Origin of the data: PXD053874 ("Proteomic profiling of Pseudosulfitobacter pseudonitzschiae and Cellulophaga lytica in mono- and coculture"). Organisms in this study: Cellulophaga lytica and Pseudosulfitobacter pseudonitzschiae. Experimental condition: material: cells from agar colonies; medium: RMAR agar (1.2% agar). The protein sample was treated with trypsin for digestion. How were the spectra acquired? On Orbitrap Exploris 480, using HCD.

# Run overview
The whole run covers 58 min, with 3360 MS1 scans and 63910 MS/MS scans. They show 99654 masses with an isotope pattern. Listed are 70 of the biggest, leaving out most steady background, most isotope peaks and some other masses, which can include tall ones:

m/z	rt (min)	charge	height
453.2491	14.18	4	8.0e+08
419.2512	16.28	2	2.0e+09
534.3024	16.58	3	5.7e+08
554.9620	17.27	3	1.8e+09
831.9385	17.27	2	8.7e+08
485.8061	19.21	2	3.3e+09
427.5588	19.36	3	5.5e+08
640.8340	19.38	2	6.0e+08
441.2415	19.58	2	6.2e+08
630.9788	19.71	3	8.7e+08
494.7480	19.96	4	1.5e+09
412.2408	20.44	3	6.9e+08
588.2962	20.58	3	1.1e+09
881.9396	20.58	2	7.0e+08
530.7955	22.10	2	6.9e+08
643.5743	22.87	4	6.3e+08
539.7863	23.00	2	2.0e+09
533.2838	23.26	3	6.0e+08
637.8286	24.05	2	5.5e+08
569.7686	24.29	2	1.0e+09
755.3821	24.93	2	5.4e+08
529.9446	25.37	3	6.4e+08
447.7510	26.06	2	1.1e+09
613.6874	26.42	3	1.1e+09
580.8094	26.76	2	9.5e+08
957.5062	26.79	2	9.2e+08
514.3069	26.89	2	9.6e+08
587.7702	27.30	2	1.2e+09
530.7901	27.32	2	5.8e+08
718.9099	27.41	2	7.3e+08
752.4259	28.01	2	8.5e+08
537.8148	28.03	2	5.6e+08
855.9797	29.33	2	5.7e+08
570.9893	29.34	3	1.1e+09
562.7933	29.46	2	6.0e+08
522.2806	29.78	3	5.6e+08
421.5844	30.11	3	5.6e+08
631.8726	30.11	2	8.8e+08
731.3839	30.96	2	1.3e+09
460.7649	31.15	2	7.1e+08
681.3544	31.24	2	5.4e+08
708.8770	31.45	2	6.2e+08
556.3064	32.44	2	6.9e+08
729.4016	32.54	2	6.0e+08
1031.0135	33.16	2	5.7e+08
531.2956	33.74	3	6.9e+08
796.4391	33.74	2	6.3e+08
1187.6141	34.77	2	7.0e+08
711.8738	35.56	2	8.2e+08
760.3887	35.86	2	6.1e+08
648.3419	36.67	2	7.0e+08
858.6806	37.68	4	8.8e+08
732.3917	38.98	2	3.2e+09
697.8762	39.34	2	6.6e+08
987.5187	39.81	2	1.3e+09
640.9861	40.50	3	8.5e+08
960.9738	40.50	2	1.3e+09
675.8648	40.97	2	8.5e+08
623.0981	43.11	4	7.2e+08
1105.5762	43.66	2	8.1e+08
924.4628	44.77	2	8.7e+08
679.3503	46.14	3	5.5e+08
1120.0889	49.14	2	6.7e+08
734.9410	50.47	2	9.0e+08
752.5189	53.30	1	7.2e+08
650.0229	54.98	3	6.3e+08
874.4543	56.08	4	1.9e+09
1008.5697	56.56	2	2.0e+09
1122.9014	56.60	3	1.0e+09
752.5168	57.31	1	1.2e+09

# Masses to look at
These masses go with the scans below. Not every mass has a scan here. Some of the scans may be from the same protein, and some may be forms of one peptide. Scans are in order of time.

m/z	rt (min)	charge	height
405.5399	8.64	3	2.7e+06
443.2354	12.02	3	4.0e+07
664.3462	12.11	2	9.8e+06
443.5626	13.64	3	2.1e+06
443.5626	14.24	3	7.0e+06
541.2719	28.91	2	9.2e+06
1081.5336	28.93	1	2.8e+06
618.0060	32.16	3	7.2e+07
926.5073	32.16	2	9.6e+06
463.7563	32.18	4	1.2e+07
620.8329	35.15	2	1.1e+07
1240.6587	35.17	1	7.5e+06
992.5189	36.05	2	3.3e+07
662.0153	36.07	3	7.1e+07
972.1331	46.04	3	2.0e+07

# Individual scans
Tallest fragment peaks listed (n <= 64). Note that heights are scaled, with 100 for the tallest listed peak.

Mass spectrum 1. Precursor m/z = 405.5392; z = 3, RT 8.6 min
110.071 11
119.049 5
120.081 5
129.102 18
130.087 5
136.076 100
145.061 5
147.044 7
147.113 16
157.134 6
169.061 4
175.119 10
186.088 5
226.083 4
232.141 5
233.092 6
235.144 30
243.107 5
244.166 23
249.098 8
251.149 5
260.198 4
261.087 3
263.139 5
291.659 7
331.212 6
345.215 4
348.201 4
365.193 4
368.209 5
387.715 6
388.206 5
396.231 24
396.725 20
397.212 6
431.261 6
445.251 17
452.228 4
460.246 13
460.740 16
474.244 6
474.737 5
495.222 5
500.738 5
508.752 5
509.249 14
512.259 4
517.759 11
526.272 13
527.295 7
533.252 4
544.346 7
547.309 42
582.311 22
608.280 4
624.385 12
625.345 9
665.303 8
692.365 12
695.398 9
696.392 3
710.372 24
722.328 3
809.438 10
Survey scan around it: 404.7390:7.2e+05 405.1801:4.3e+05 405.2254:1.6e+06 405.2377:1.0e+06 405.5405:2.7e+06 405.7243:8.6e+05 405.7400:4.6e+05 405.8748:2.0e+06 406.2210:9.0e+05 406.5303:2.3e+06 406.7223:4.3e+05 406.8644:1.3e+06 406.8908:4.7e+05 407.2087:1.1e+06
Ion assignments: 110.07 immonium H, 136.08 immonium Y, 175.12 y1, 261.09 b2-17, 291.66 y5(2+), 331.21 y3, 348.20 y6(2+), 365.19 int NLH, 445.25 y4, 460.74 y8-17(2+), 517.76 y9-17(2+), 526.27 y9(2+), 582.31 y5, 695.40 y6, 809.44 y7
Possible sequences:
1) YNQNLHNGVR	near certain, 99%
From: UspA domain-containing protein (Celly_3057, F0RDD2)

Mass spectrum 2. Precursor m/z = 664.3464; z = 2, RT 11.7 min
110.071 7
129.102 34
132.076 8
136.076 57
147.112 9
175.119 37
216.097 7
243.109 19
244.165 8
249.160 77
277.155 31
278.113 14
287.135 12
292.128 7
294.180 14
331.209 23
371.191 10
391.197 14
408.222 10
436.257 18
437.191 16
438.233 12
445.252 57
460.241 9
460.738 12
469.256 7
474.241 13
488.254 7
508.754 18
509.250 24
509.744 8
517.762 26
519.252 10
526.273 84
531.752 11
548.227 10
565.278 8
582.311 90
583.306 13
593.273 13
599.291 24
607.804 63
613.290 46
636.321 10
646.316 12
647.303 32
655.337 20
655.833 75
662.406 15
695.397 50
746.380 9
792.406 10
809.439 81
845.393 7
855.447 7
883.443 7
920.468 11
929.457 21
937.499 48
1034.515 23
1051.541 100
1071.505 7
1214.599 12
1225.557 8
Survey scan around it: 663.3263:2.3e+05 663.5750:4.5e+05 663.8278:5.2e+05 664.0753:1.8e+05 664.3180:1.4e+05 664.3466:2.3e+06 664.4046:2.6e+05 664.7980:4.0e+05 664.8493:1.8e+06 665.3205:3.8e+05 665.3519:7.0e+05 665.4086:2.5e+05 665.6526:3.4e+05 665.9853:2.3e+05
Relative to scan 1, this peptide measures about 113.08 Da heavier. The peaks in common include that scan's y1, y3, y4, y5, y6, y7 and y9(2+).
Ion assignments: 110.07 immonium H, 136.08 immonium Y, 175.12 y1, 243.11 int NQ, 249.16 a2, 277.16 b2, 278.11 int YN, 331.21 y3, 391.20 b3, 445.25 y4, 460.74 y8-17(2+), 469.26 y8(2+), 517.76 y9-17(2+), 519.25 b4, 526.27 y9(2+), 565.28 y5-17, 582.31 y5, 599.29 y10-17(2+), 607.80 y10(2+), 655.34 parent-18(2+), 655.83 parent-17(2+), 695.40 y6, 746.38 b6, 792.41 y7-17, 809.44 y7, 855.45 a7, 883.44 b7, 920.47 y8-17, 937.50 y8, 1034.52 y9-17, 1051.54 y9, 1214.60 y10
Possible sequences:
1) LYNQNLHNGVR	near certain, 99%
From: UspA domain-containing protein (Celly_3057, F0RDD2)

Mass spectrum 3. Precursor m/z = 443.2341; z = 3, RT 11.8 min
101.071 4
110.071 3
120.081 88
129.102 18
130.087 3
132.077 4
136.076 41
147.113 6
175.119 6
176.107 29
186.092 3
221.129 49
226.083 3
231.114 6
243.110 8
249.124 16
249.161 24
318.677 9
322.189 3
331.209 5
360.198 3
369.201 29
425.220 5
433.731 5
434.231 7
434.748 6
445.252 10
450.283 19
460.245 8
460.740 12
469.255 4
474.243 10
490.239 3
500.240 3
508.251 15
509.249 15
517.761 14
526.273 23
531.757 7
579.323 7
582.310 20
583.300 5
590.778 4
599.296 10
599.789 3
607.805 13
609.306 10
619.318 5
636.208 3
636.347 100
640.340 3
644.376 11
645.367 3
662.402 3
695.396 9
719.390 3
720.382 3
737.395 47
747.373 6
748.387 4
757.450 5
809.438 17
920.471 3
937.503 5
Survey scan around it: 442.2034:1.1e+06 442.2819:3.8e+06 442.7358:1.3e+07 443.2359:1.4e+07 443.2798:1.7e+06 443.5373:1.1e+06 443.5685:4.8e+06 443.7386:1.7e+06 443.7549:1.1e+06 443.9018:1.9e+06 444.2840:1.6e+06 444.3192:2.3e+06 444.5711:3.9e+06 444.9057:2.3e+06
The same neutral mass as scan 2, at another charge and at about the same time. Recurring here: that scan's y4, y5, y6, y7, y8, y8(2+), y9(2+) and y10(2+).
Ion assignments: 101.07 immonium Q, 110.07 immonium H, 136.08 immonium Y, 175.12 y1, 249.16 a2, 331.21 y3, 445.25 y4, 460.74 y8-17(2+), 469.26 y8(2+), 490.24 b8-18(2+), 517.76 y9-17(2+), 526.27 y9(2+), 582.31 y5, 599.30 y10-17(2+), 607.81 y10(2+), 695.40 y6, 809.44 y7, 920.47 y8-17, 937.50 y8
Possible sequences:
1) LYNQNLHNGVR	near certain, 99%
From: UspA domain-containing protein (Celly_3057, F0RDD2)
Likely co-fragmented peptide: FTGEFRK, 2+, precursor 442.74. Ions: 147.11 y1, 249.12 b2, 450.28 y3, 579.32 y4, 636.35 y5, 737.40 y6

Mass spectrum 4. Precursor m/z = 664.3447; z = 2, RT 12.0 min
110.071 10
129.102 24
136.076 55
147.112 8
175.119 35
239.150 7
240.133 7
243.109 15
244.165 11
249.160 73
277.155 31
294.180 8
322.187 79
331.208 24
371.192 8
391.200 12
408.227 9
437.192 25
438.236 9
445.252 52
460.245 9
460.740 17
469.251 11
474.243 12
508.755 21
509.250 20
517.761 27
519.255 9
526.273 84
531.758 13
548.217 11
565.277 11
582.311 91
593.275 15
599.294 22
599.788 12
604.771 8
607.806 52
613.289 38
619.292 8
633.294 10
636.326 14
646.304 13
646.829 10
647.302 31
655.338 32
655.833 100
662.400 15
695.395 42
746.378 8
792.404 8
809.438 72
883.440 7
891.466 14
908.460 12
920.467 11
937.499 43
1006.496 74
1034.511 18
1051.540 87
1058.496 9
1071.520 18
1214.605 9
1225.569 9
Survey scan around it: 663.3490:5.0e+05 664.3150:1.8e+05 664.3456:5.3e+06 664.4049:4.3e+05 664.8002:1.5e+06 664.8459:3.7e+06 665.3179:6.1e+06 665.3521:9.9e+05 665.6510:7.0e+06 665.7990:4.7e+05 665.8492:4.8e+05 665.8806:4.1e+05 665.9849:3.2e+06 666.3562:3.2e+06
Same precursor as scan 2 and at about the same time. Shared peaks include that scan's y6, y7, y8, y8(2+), y9, y9(2+), y10 and y10(2+).
Ion assignments: 110.07 immonium H, 136.08 immonium Y, 175.12 y1, 243.11 int NQ, 249.16 a2, 277.16 b2, 331.21 y3, 391.20 b3, 445.25 y4, 460.74 y8-17(2+), 469.25 y8(2+), 517.76 y9-17(2+), 519.26 b4, 526.27 y9(2+), 582.31 y5, 599.29 y10-17(2+), 607.81 y10(2+), 633.29 b5, 655.34 parent-18(2+), 655.83 parent-17(2+), 695.40 y6, 746.38 b6, 792.40 y7-17, 809.44 y7, 883.44 b7, 920.47 y8-17, 937.50 y8, 1034.51 y9-17, 1051.54 y9, 1214.61 y10
Possible sequences:
1) LYNQNLHNGVR	very likely, 90%
From: UspA domain-containing protein (Celly_3057, F0RDD2)

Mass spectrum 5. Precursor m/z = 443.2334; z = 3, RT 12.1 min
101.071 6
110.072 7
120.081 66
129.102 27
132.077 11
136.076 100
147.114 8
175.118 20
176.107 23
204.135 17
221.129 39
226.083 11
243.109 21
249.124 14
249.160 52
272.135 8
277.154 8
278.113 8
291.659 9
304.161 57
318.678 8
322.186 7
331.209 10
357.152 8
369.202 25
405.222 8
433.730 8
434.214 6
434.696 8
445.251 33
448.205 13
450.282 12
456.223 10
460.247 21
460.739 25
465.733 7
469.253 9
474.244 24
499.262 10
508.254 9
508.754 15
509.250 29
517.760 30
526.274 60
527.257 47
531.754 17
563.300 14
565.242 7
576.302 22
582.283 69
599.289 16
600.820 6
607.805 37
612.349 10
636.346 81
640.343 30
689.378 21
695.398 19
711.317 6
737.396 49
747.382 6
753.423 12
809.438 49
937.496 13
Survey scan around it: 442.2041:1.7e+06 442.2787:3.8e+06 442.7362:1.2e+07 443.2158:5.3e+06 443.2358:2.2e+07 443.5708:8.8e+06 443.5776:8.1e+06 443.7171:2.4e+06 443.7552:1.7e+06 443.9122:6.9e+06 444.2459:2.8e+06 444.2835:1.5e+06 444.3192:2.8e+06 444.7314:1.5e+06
The same neutral mass as scan 2, at another charge and at about the same time. The peaks in common include scan 2's y3, y4, y6, y7, y8, y8(2+), y9(2+) and y10(2+).
Ion assignments: 101.07 immonium Q, 110.07 immonium H, 136.08 immonium Y, 175.12 y1, 249.16 a2, 277.15 b2, 291.66 y5(2+), 331.21 y3, 357.15 int NQN, 405.22 y7(2+), 445.25 y4, 460.74 y8-17(2+), 469.25 y8(2+), 517.76 y9-17(2+), 526.27 y9(2+), 599.29 y10-17(2+), 607.81 y10(2+), 695.40 y6, 809.44 y7, 937.50 y8
Possible sequences:
1) LYNQNLHNGVR	near certain, 99%
From: UspA domain-containing protein (Celly_3057, F0RDD2)
Likely co-fragmented peptide: RDPSAIIKEDGK, 3+, precursor 443.58. Ions: 147.11 y1, 204.14 y2, 272.14 b2, 448.21 y4, 456.22 b4, 527.26 b5, 576.30 y5, 640.34 b6, 689.38 y6, 753.42 b7

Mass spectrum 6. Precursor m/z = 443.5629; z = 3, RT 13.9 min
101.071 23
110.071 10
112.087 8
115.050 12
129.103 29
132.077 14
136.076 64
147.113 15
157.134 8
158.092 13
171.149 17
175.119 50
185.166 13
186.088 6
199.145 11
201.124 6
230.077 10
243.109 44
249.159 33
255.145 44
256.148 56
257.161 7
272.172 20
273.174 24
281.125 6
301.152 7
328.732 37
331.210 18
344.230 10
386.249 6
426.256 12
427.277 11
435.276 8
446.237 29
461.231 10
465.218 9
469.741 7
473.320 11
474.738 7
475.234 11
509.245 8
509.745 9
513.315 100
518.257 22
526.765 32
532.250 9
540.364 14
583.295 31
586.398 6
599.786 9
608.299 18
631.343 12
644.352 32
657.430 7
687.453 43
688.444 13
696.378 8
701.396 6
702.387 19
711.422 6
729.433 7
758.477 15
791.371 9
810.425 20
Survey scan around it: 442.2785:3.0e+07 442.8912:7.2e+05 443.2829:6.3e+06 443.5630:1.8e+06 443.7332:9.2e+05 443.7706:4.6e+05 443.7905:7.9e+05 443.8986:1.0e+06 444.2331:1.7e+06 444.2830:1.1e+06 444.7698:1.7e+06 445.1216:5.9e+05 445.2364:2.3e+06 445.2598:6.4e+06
Compared with scan 3, the neutral mass is about 0.99 Da heavier. The peaks in common include that scan's y1 and y3. Moved by the same mass, divided by the ion's charge: scan 3's y4 to 446.24, y5 to 583.30, y6 to 696.38, y7 to 810.43, y8(2+) to 469.74.
Ion assignments: 101.07 immonium Q, 110.07 immonium H, 112.09 immonium R-17, 136.08 immonium Y, 158.09 y1-17, 175.12 y1, 249.16 a2, 257.16 y2-17, 331.21 y3, 446.24 y4, 461.23 y8-17(2+), 469.74 y8(2+), 518.26 y9-17(2+), 526.77 y9(2+), 583.30 y5, 599.79 y10-17(2+), 608.30 y10(2+), 696.38 y6, 810.43 y7
Possible sequences:
1) LYNQNLHN[Deamidated]GVR	near certain, 99%
From: UspA domain-containing protein (Celly_3057, F0RDD2)

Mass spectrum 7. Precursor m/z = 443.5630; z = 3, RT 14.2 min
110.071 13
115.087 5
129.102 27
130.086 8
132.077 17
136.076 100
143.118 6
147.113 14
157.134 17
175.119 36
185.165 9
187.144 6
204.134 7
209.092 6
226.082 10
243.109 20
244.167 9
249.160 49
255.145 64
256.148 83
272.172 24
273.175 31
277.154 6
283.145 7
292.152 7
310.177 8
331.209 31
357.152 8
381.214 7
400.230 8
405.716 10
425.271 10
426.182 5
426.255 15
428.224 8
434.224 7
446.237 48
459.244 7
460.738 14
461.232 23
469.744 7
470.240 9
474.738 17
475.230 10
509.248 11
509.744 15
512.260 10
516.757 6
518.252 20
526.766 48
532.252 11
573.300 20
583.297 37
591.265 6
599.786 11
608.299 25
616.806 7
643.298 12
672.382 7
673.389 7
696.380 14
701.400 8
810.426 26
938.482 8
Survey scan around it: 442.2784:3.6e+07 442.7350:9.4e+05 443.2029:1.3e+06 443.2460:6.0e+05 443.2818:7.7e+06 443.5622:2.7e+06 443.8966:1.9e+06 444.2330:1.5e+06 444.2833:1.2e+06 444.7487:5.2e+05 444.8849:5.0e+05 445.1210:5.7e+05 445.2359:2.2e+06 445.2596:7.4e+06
The same precursor as scan 6 and at about the same time. Shared peaks include scan 6's y3, y4, y5, y6, y7, y8(2+), y9(2+) and y10(2+).
Ion assignments: 110.07 immonium H, 136.08 immonium Y, 175.12 y1, 243.11 int NQ, 249.16 a2, 277.15 b2, 292.15 y5(2+), 331.21 y3, 357.15 int NQN, 405.72 y7(2+), 428.22 y4-18, 446.24 y4, 461.23 y8-17(2+), 469.74 y8(2+), 470.24 int NQNL, 518.25 y9-17(2+), 526.77 y9(2+), 583.30 y5, 599.79 y10-17(2+), 608.30 y10(2+), 696.38 y6, 810.43 y7, 938.48 y8
Possible sequences:
1) LYNQNLHN[Deamidated]GVR	near certain, 99%
From: UspA domain-containing protein (Celly_3057, F0RDD2)

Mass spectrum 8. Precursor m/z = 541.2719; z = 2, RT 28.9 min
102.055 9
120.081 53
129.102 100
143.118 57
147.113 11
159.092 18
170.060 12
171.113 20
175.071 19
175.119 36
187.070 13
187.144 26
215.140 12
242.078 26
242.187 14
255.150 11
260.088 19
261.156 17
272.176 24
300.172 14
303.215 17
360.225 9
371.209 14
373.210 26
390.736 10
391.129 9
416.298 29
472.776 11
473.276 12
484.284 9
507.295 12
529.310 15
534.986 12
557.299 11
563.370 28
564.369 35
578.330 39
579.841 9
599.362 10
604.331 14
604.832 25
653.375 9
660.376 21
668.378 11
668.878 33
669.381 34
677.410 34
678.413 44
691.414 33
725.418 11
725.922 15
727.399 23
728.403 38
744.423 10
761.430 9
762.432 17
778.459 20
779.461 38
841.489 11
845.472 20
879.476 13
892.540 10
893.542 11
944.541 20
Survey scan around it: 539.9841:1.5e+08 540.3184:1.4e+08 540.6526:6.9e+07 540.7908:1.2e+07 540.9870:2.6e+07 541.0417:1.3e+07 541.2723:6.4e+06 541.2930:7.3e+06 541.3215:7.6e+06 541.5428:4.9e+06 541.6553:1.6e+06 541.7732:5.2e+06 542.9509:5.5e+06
Ion assignments: 120.08 immonium F, 129.10 y1-18, 147.11 y1, 175.07 a2, 242.08 b3-18, 260.09 b3, 261.16 y2, 360.23 y3, 391.13 b4, 507.30 y4, 578.33 y5, 691.41 y6, 879.48 y8
Possible sequences:
1) DSGMIAFVNK	near certain, 99%
From: UspA domain-containing protein (Celly_3057, F0RDD2)
Likely co-fragmented peptide: GLLKGEELTNFIKR, 3+, precursor 539.98. Ions: 171.11 b2, 175.12 y1, 303.22 y2, 416.30 y3, 563.37 y4, 677.41 y5, 727.40 b7, 778.46 y6

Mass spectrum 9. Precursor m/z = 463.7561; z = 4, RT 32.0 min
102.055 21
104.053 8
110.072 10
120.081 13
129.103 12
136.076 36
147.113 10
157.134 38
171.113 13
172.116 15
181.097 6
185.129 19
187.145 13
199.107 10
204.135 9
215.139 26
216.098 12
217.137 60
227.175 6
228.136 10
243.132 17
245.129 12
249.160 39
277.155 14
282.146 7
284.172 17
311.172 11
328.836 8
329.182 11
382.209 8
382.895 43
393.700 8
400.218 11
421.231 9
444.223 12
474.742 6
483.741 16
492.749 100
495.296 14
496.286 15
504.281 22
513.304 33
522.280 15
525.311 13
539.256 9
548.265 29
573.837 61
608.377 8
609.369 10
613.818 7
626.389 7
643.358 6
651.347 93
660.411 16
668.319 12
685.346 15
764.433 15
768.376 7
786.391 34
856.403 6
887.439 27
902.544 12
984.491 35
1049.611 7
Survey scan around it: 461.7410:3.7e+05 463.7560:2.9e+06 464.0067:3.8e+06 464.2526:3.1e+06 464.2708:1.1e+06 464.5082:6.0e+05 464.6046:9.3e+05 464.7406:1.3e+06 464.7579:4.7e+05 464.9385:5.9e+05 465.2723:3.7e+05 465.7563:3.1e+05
Ion assignments: 102.06 immonium E, 110.07 immonium H, 129.10 y1-18, 136.08 immonium Y, 147.11 y1, 157.13 a2, 171.11 int PT-28, 181.10 int PT-18, 185.13 b2, 187.15 int TL-28, 199.11 int PT, 215.14 int TL, 216.10 int NT, 227.18 int LL, 228.14 int LN, 284.17 y2, 311.17 int LNT-18, 328.84 y8(3+), 329.18 int LNT, 393.70 y6(2+), 421.23 y3, 444.22 y7(2+), 483.74 y8-18(2+), 492.75 y8(2+), 495.30 b5-18, 513.30 b5, 522.28 y4, 548.27 y9-18(2+), 608.38 b6-18, 613.82 y10(2+), 626.39 b6, 668.32 y5-17, 685.35 y5, 768.38 y6-18, 786.39 y6, 887.44 y7, 984.49 y8
Possible sequences:
1) ALLNTLLEPTTYTHHK	near certain, 99%
From: UspA domain-containing protein (Celly_3057, F0RDD2)

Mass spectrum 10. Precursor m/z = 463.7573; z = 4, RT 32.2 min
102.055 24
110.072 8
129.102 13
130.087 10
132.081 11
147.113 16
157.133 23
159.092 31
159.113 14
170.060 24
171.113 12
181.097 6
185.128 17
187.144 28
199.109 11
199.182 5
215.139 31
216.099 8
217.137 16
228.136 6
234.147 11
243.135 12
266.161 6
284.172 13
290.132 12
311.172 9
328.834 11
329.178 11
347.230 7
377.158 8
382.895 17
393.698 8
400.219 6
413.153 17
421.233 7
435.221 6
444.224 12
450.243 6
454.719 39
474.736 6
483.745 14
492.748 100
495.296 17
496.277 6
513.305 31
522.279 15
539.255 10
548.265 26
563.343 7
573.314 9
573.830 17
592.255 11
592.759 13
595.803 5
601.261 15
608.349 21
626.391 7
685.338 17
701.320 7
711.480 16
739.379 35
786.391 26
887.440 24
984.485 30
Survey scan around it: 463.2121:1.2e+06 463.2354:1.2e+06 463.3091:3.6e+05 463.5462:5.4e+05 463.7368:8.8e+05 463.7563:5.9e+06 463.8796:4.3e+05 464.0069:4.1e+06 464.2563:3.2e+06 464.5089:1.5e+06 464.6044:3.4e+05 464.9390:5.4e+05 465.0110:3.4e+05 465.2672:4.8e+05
The same precursor as scan 9 and at about the same time. Recurring here: that scan's y5, y6, y6(2+), y7, y7(2+), y8, y8(2+) and y8(3+).
Ion assignments: 102.06 immonium E, 110.07 immonium H, 129.10 y1-18, 130.09 y1-17, 147.11 y1, 157.13 a2, 171.11 int PT-28, 181.10 int PT-18, 185.13 b2, 187.14 int TL-28, 199.11 int PT, 215.14 int TL, 216.10 int NT, 228.14 int LN, 243.14 int LE, 266.16 y2-18, 284.17 y2, 328.83 y8(3+), 393.70 y6(2+), 421.23 y3, 435.22 y7-18(2+), 444.22 y7(2+), 483.75 y8-18(2+), 492.75 y8(2+), 495.30 b5-18, 496.28 b5-17, 513.31 b5, 522.28 y4, 548.27 y9-18(2+), 626.39 b6, 685.34 y5, 786.39 y6, 887.44 y7, 984.49 y8
Possible sequences:
1) ALLNTLLEPTTYTHHK	near certain, 99%
From: UspA domain-containing protein (Celly_3057, F0RDD2)

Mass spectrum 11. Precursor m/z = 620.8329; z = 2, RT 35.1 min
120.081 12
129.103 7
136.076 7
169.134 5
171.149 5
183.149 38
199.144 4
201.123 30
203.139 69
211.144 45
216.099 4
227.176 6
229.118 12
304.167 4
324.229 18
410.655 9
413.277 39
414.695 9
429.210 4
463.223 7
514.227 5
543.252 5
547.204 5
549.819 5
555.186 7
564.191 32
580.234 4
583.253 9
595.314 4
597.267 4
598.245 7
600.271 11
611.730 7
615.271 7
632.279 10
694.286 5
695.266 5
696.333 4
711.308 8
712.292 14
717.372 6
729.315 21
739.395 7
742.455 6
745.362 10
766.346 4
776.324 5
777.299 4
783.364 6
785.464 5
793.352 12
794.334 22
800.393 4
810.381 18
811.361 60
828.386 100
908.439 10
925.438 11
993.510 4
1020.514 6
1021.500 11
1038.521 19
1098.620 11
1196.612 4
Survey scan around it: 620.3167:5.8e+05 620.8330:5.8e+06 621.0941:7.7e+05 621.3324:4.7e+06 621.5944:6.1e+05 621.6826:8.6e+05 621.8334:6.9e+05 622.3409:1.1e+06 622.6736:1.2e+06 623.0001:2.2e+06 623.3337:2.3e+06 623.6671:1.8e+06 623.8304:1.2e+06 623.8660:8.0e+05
Ion assignments: 183.15 int PI-28, 201.12 a2, 203.14 y2, 211.14 int PI, 216.10 int NT, 227.18 int IL, 229.12 b2, 324.23 int PIL, 413.28 y4, 429.21 int NTNV, 514.23 b5, 597.27 b6-18, 598.25 b6-17, 615.27 b6, 711.31 b7-18, 712.29 b7-17, 729.32 b7, 800.39 a8, 810.38 b8-18, 811.36 b8-17, 828.39 b8, 925.44 b9, 1020.51 b10-18, 1021.50 b10-17, 1038.52 b10
Possible sequences:
1) DLGNNTNVPILA	near certain, 99%
From: UspA domain-containing protein (Celly_3057, F0RDD2)

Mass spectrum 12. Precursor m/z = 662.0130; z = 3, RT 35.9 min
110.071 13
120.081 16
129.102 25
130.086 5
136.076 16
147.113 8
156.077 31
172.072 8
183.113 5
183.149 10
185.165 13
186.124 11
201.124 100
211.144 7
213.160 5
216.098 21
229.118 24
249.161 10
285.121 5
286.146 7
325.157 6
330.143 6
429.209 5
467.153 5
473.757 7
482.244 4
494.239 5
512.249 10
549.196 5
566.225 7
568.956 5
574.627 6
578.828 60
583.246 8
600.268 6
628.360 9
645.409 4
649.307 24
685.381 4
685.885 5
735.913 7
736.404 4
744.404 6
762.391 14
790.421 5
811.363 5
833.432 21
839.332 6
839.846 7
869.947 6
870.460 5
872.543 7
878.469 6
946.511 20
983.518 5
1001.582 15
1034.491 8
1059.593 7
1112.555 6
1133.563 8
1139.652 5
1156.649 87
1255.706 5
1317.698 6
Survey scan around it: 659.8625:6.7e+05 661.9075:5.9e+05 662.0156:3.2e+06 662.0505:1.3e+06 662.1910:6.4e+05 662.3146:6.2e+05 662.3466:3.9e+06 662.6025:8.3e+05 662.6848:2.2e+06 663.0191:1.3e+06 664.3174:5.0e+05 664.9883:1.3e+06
Relative to scan 11, this peptide measures about 743.37 Da heavier. The peaks in common include scan 11's b2. Moved by the same mass: that scan's y2 to 946.51 (y8 here), y4 to 1156.65 (y10 here).
Ion assignments: 110.07 immonium H, 156.08 y1, 172.07 int GN, 183.15 int PI-28, 201.12 a2, 211.14 int PI, 216.10 int NT, 229.12 b2, 285.12 y2, 325.16 y5(2+), 330.14 int NNT, 429.21 int NTNV, 473.76 y8(2+), 494.24 y4-18, 512.25 y4, 578.83 y10(2+), 628.36 y11(2+), 645.41 int PILALH, 649.31 y5, 685.38 y12(2+), 685.89 y12(2+) iso1, 735.91 y13(2+), 762.39 y6, 811.36 b8-17, 833.43 y7, 869.95 y16-17(2+), 878.47 y16(2+), 946.51 y8, 1059.59 y9, 1156.65 y10, 1255.71 y11, 1317.70 b13-18
Possible sequences:
1) DLGNNTNVPILALHNLEH	near certain, 99%
From: UspA domain-containing protein (Celly_3057, F0RDD2)

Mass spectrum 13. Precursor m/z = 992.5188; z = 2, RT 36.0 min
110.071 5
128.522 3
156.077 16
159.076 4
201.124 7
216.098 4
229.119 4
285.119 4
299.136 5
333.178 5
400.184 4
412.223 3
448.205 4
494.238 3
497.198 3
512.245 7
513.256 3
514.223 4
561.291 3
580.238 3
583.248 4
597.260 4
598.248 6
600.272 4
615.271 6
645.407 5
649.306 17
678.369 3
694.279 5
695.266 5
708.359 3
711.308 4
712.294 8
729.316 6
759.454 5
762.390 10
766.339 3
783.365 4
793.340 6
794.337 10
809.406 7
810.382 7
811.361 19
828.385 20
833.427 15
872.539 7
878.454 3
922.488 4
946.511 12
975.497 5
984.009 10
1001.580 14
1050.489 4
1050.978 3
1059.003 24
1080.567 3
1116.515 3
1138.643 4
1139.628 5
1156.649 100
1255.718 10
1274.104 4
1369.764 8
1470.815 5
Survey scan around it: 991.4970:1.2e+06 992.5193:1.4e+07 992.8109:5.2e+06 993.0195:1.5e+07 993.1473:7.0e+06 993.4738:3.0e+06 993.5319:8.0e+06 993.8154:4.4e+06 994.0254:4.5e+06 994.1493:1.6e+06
Same neutral mass as scan 12, at another charge and at about the same time. Shared peaks include scan 12's y4, y5, y6, y7, y8, y10, y11 and y16(2+).
Ion assignments: 110.07 immonium H, 156.08 y1, 201.12 a2, 216.10 int NT, 229.12 b2, 285.12 y2, 400.18 b4, 494.24 y4-18, 497.20 b5-17, 512.25 y4, 514.22 b5, 597.26 b6-18, 598.25 b6-17, 615.27 b6, 645.41 int PILALH, 649.31 y5, 711.31 b7-18, 712.29 b7-17, 729.32 b7, 762.39 y6, 810.38 b8-18, 811.36 b8-17, 828.39 b8, 833.43 y7, 878.45 y16(2+), 946.51 y8, 984.01 parent-17(2+), 1138.64 y10-18, 1139.63 y10-17, 1156.65 y10, 1255.72 y11, 1369.76 y12, 1470.82 y13
Possible sequences:
1) DLGNNTNVPILALHNLEH	near certain, 99%
From: UspA domain-containing protein (Celly_3057, F0RDD2)

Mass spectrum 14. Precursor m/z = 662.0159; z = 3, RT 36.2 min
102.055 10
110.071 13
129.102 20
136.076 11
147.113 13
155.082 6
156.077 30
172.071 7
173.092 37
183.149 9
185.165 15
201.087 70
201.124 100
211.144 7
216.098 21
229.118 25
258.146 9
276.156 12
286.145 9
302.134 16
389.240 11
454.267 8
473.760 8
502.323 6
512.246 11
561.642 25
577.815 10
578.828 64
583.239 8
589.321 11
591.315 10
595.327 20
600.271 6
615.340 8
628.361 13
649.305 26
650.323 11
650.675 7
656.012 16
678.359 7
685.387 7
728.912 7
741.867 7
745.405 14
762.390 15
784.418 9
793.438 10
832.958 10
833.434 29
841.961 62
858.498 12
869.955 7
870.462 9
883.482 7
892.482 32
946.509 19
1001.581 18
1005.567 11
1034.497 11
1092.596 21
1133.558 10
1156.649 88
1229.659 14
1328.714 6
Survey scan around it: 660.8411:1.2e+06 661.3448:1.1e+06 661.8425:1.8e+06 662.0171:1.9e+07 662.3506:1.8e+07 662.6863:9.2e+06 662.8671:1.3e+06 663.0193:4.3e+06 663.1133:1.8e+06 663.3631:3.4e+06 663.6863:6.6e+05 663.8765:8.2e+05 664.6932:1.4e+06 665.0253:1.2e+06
The same neutral mass as scan 13, in a different charge state and at about the same time. Recurring here: that scan's b2, y1, y4, y5, y6, y7, y8 and y10.
Ion assignments: 102.06 immonium E, 110.07 immonium H, 156.08 y1, 172.07 int GN, 183.15 int PI-28, 201.12 a2, 211.14 int PI, 216.10 int NT, 229.12 b2, 258.15 a3, 473.76 y8(2+), 512.25 y4, 578.83 y10(2+), 628.36 y11(2+), 649.31 y5, 656.01 parent-18(3+), 685.39 y12(2+), 762.39 y6, 784.42 y14-17(2+), 833.43 y7, 869.96 y16-17(2+), 870.46 y16-17(2+) iso1, 946.51 y8, 1156.65 y10
Possible sequences:
1) DLGNNTNVPILALHNLEH	near certain, 99%
From: UspA domain-containing protein (Celly_3057, F0RDD2)

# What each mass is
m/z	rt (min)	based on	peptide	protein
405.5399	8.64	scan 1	YNQNLHNGVR	UspA domain-containing protein (F0RDD2)
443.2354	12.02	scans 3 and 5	LYNQNLHNGVR	UspA domain-containing protein (F0RDD2)
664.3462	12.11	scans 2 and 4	LYNQNLHNGVR	UspA domain-containing protein (F0RDD2)
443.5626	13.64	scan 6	LYNQNLHN[Deamidated]GVR	UspA domain-containing protein (F0RDD2)
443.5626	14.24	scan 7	LYNQNLHN[Deamidated]GVR	UspA domain-containing protein (F0RDD2)
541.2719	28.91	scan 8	DSGMIAFVNK	UspA domain-containing protein (F0RDD2)
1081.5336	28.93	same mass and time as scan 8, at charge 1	DSGMIAFVNK	UspA domain-containing protein (F0RDD2)
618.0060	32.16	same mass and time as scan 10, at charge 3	ALLNTLLEPTTYTHHK	UspA domain-containing protein (F0RDD2)
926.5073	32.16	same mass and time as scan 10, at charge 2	ALLNTLLEPTTYTHHK	UspA domain-containing protein (F0RDD2)
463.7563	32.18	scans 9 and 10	ALLNTLLEPTTYTHHK	UspA domain-containing protein (F0RDD2)
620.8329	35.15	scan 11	DLGNNTNVPILA	UspA domain-containing protein (F0RDD2)
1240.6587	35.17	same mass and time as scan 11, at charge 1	DLGNNTNVPILA	UspA domain-containing protein (F0RDD2)
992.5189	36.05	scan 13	DLGNNTNVPILALHNLEH	UspA domain-containing protein (F0RDD2)
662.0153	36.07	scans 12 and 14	DLGNNTNVPILALHNLEH	UspA domain-containing protein (F0RDD2)
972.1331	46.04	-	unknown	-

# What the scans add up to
- Scans 1, 2, 3, 4, 5, 6, 7, 8, 9, 10, 11, 12, 13 and 14: 6 peptides of UspA domain-containing protein (Celly_3057, F0RDD2). These scans cover residues 208-234, 241-250 and 266-283 of its 283 residues.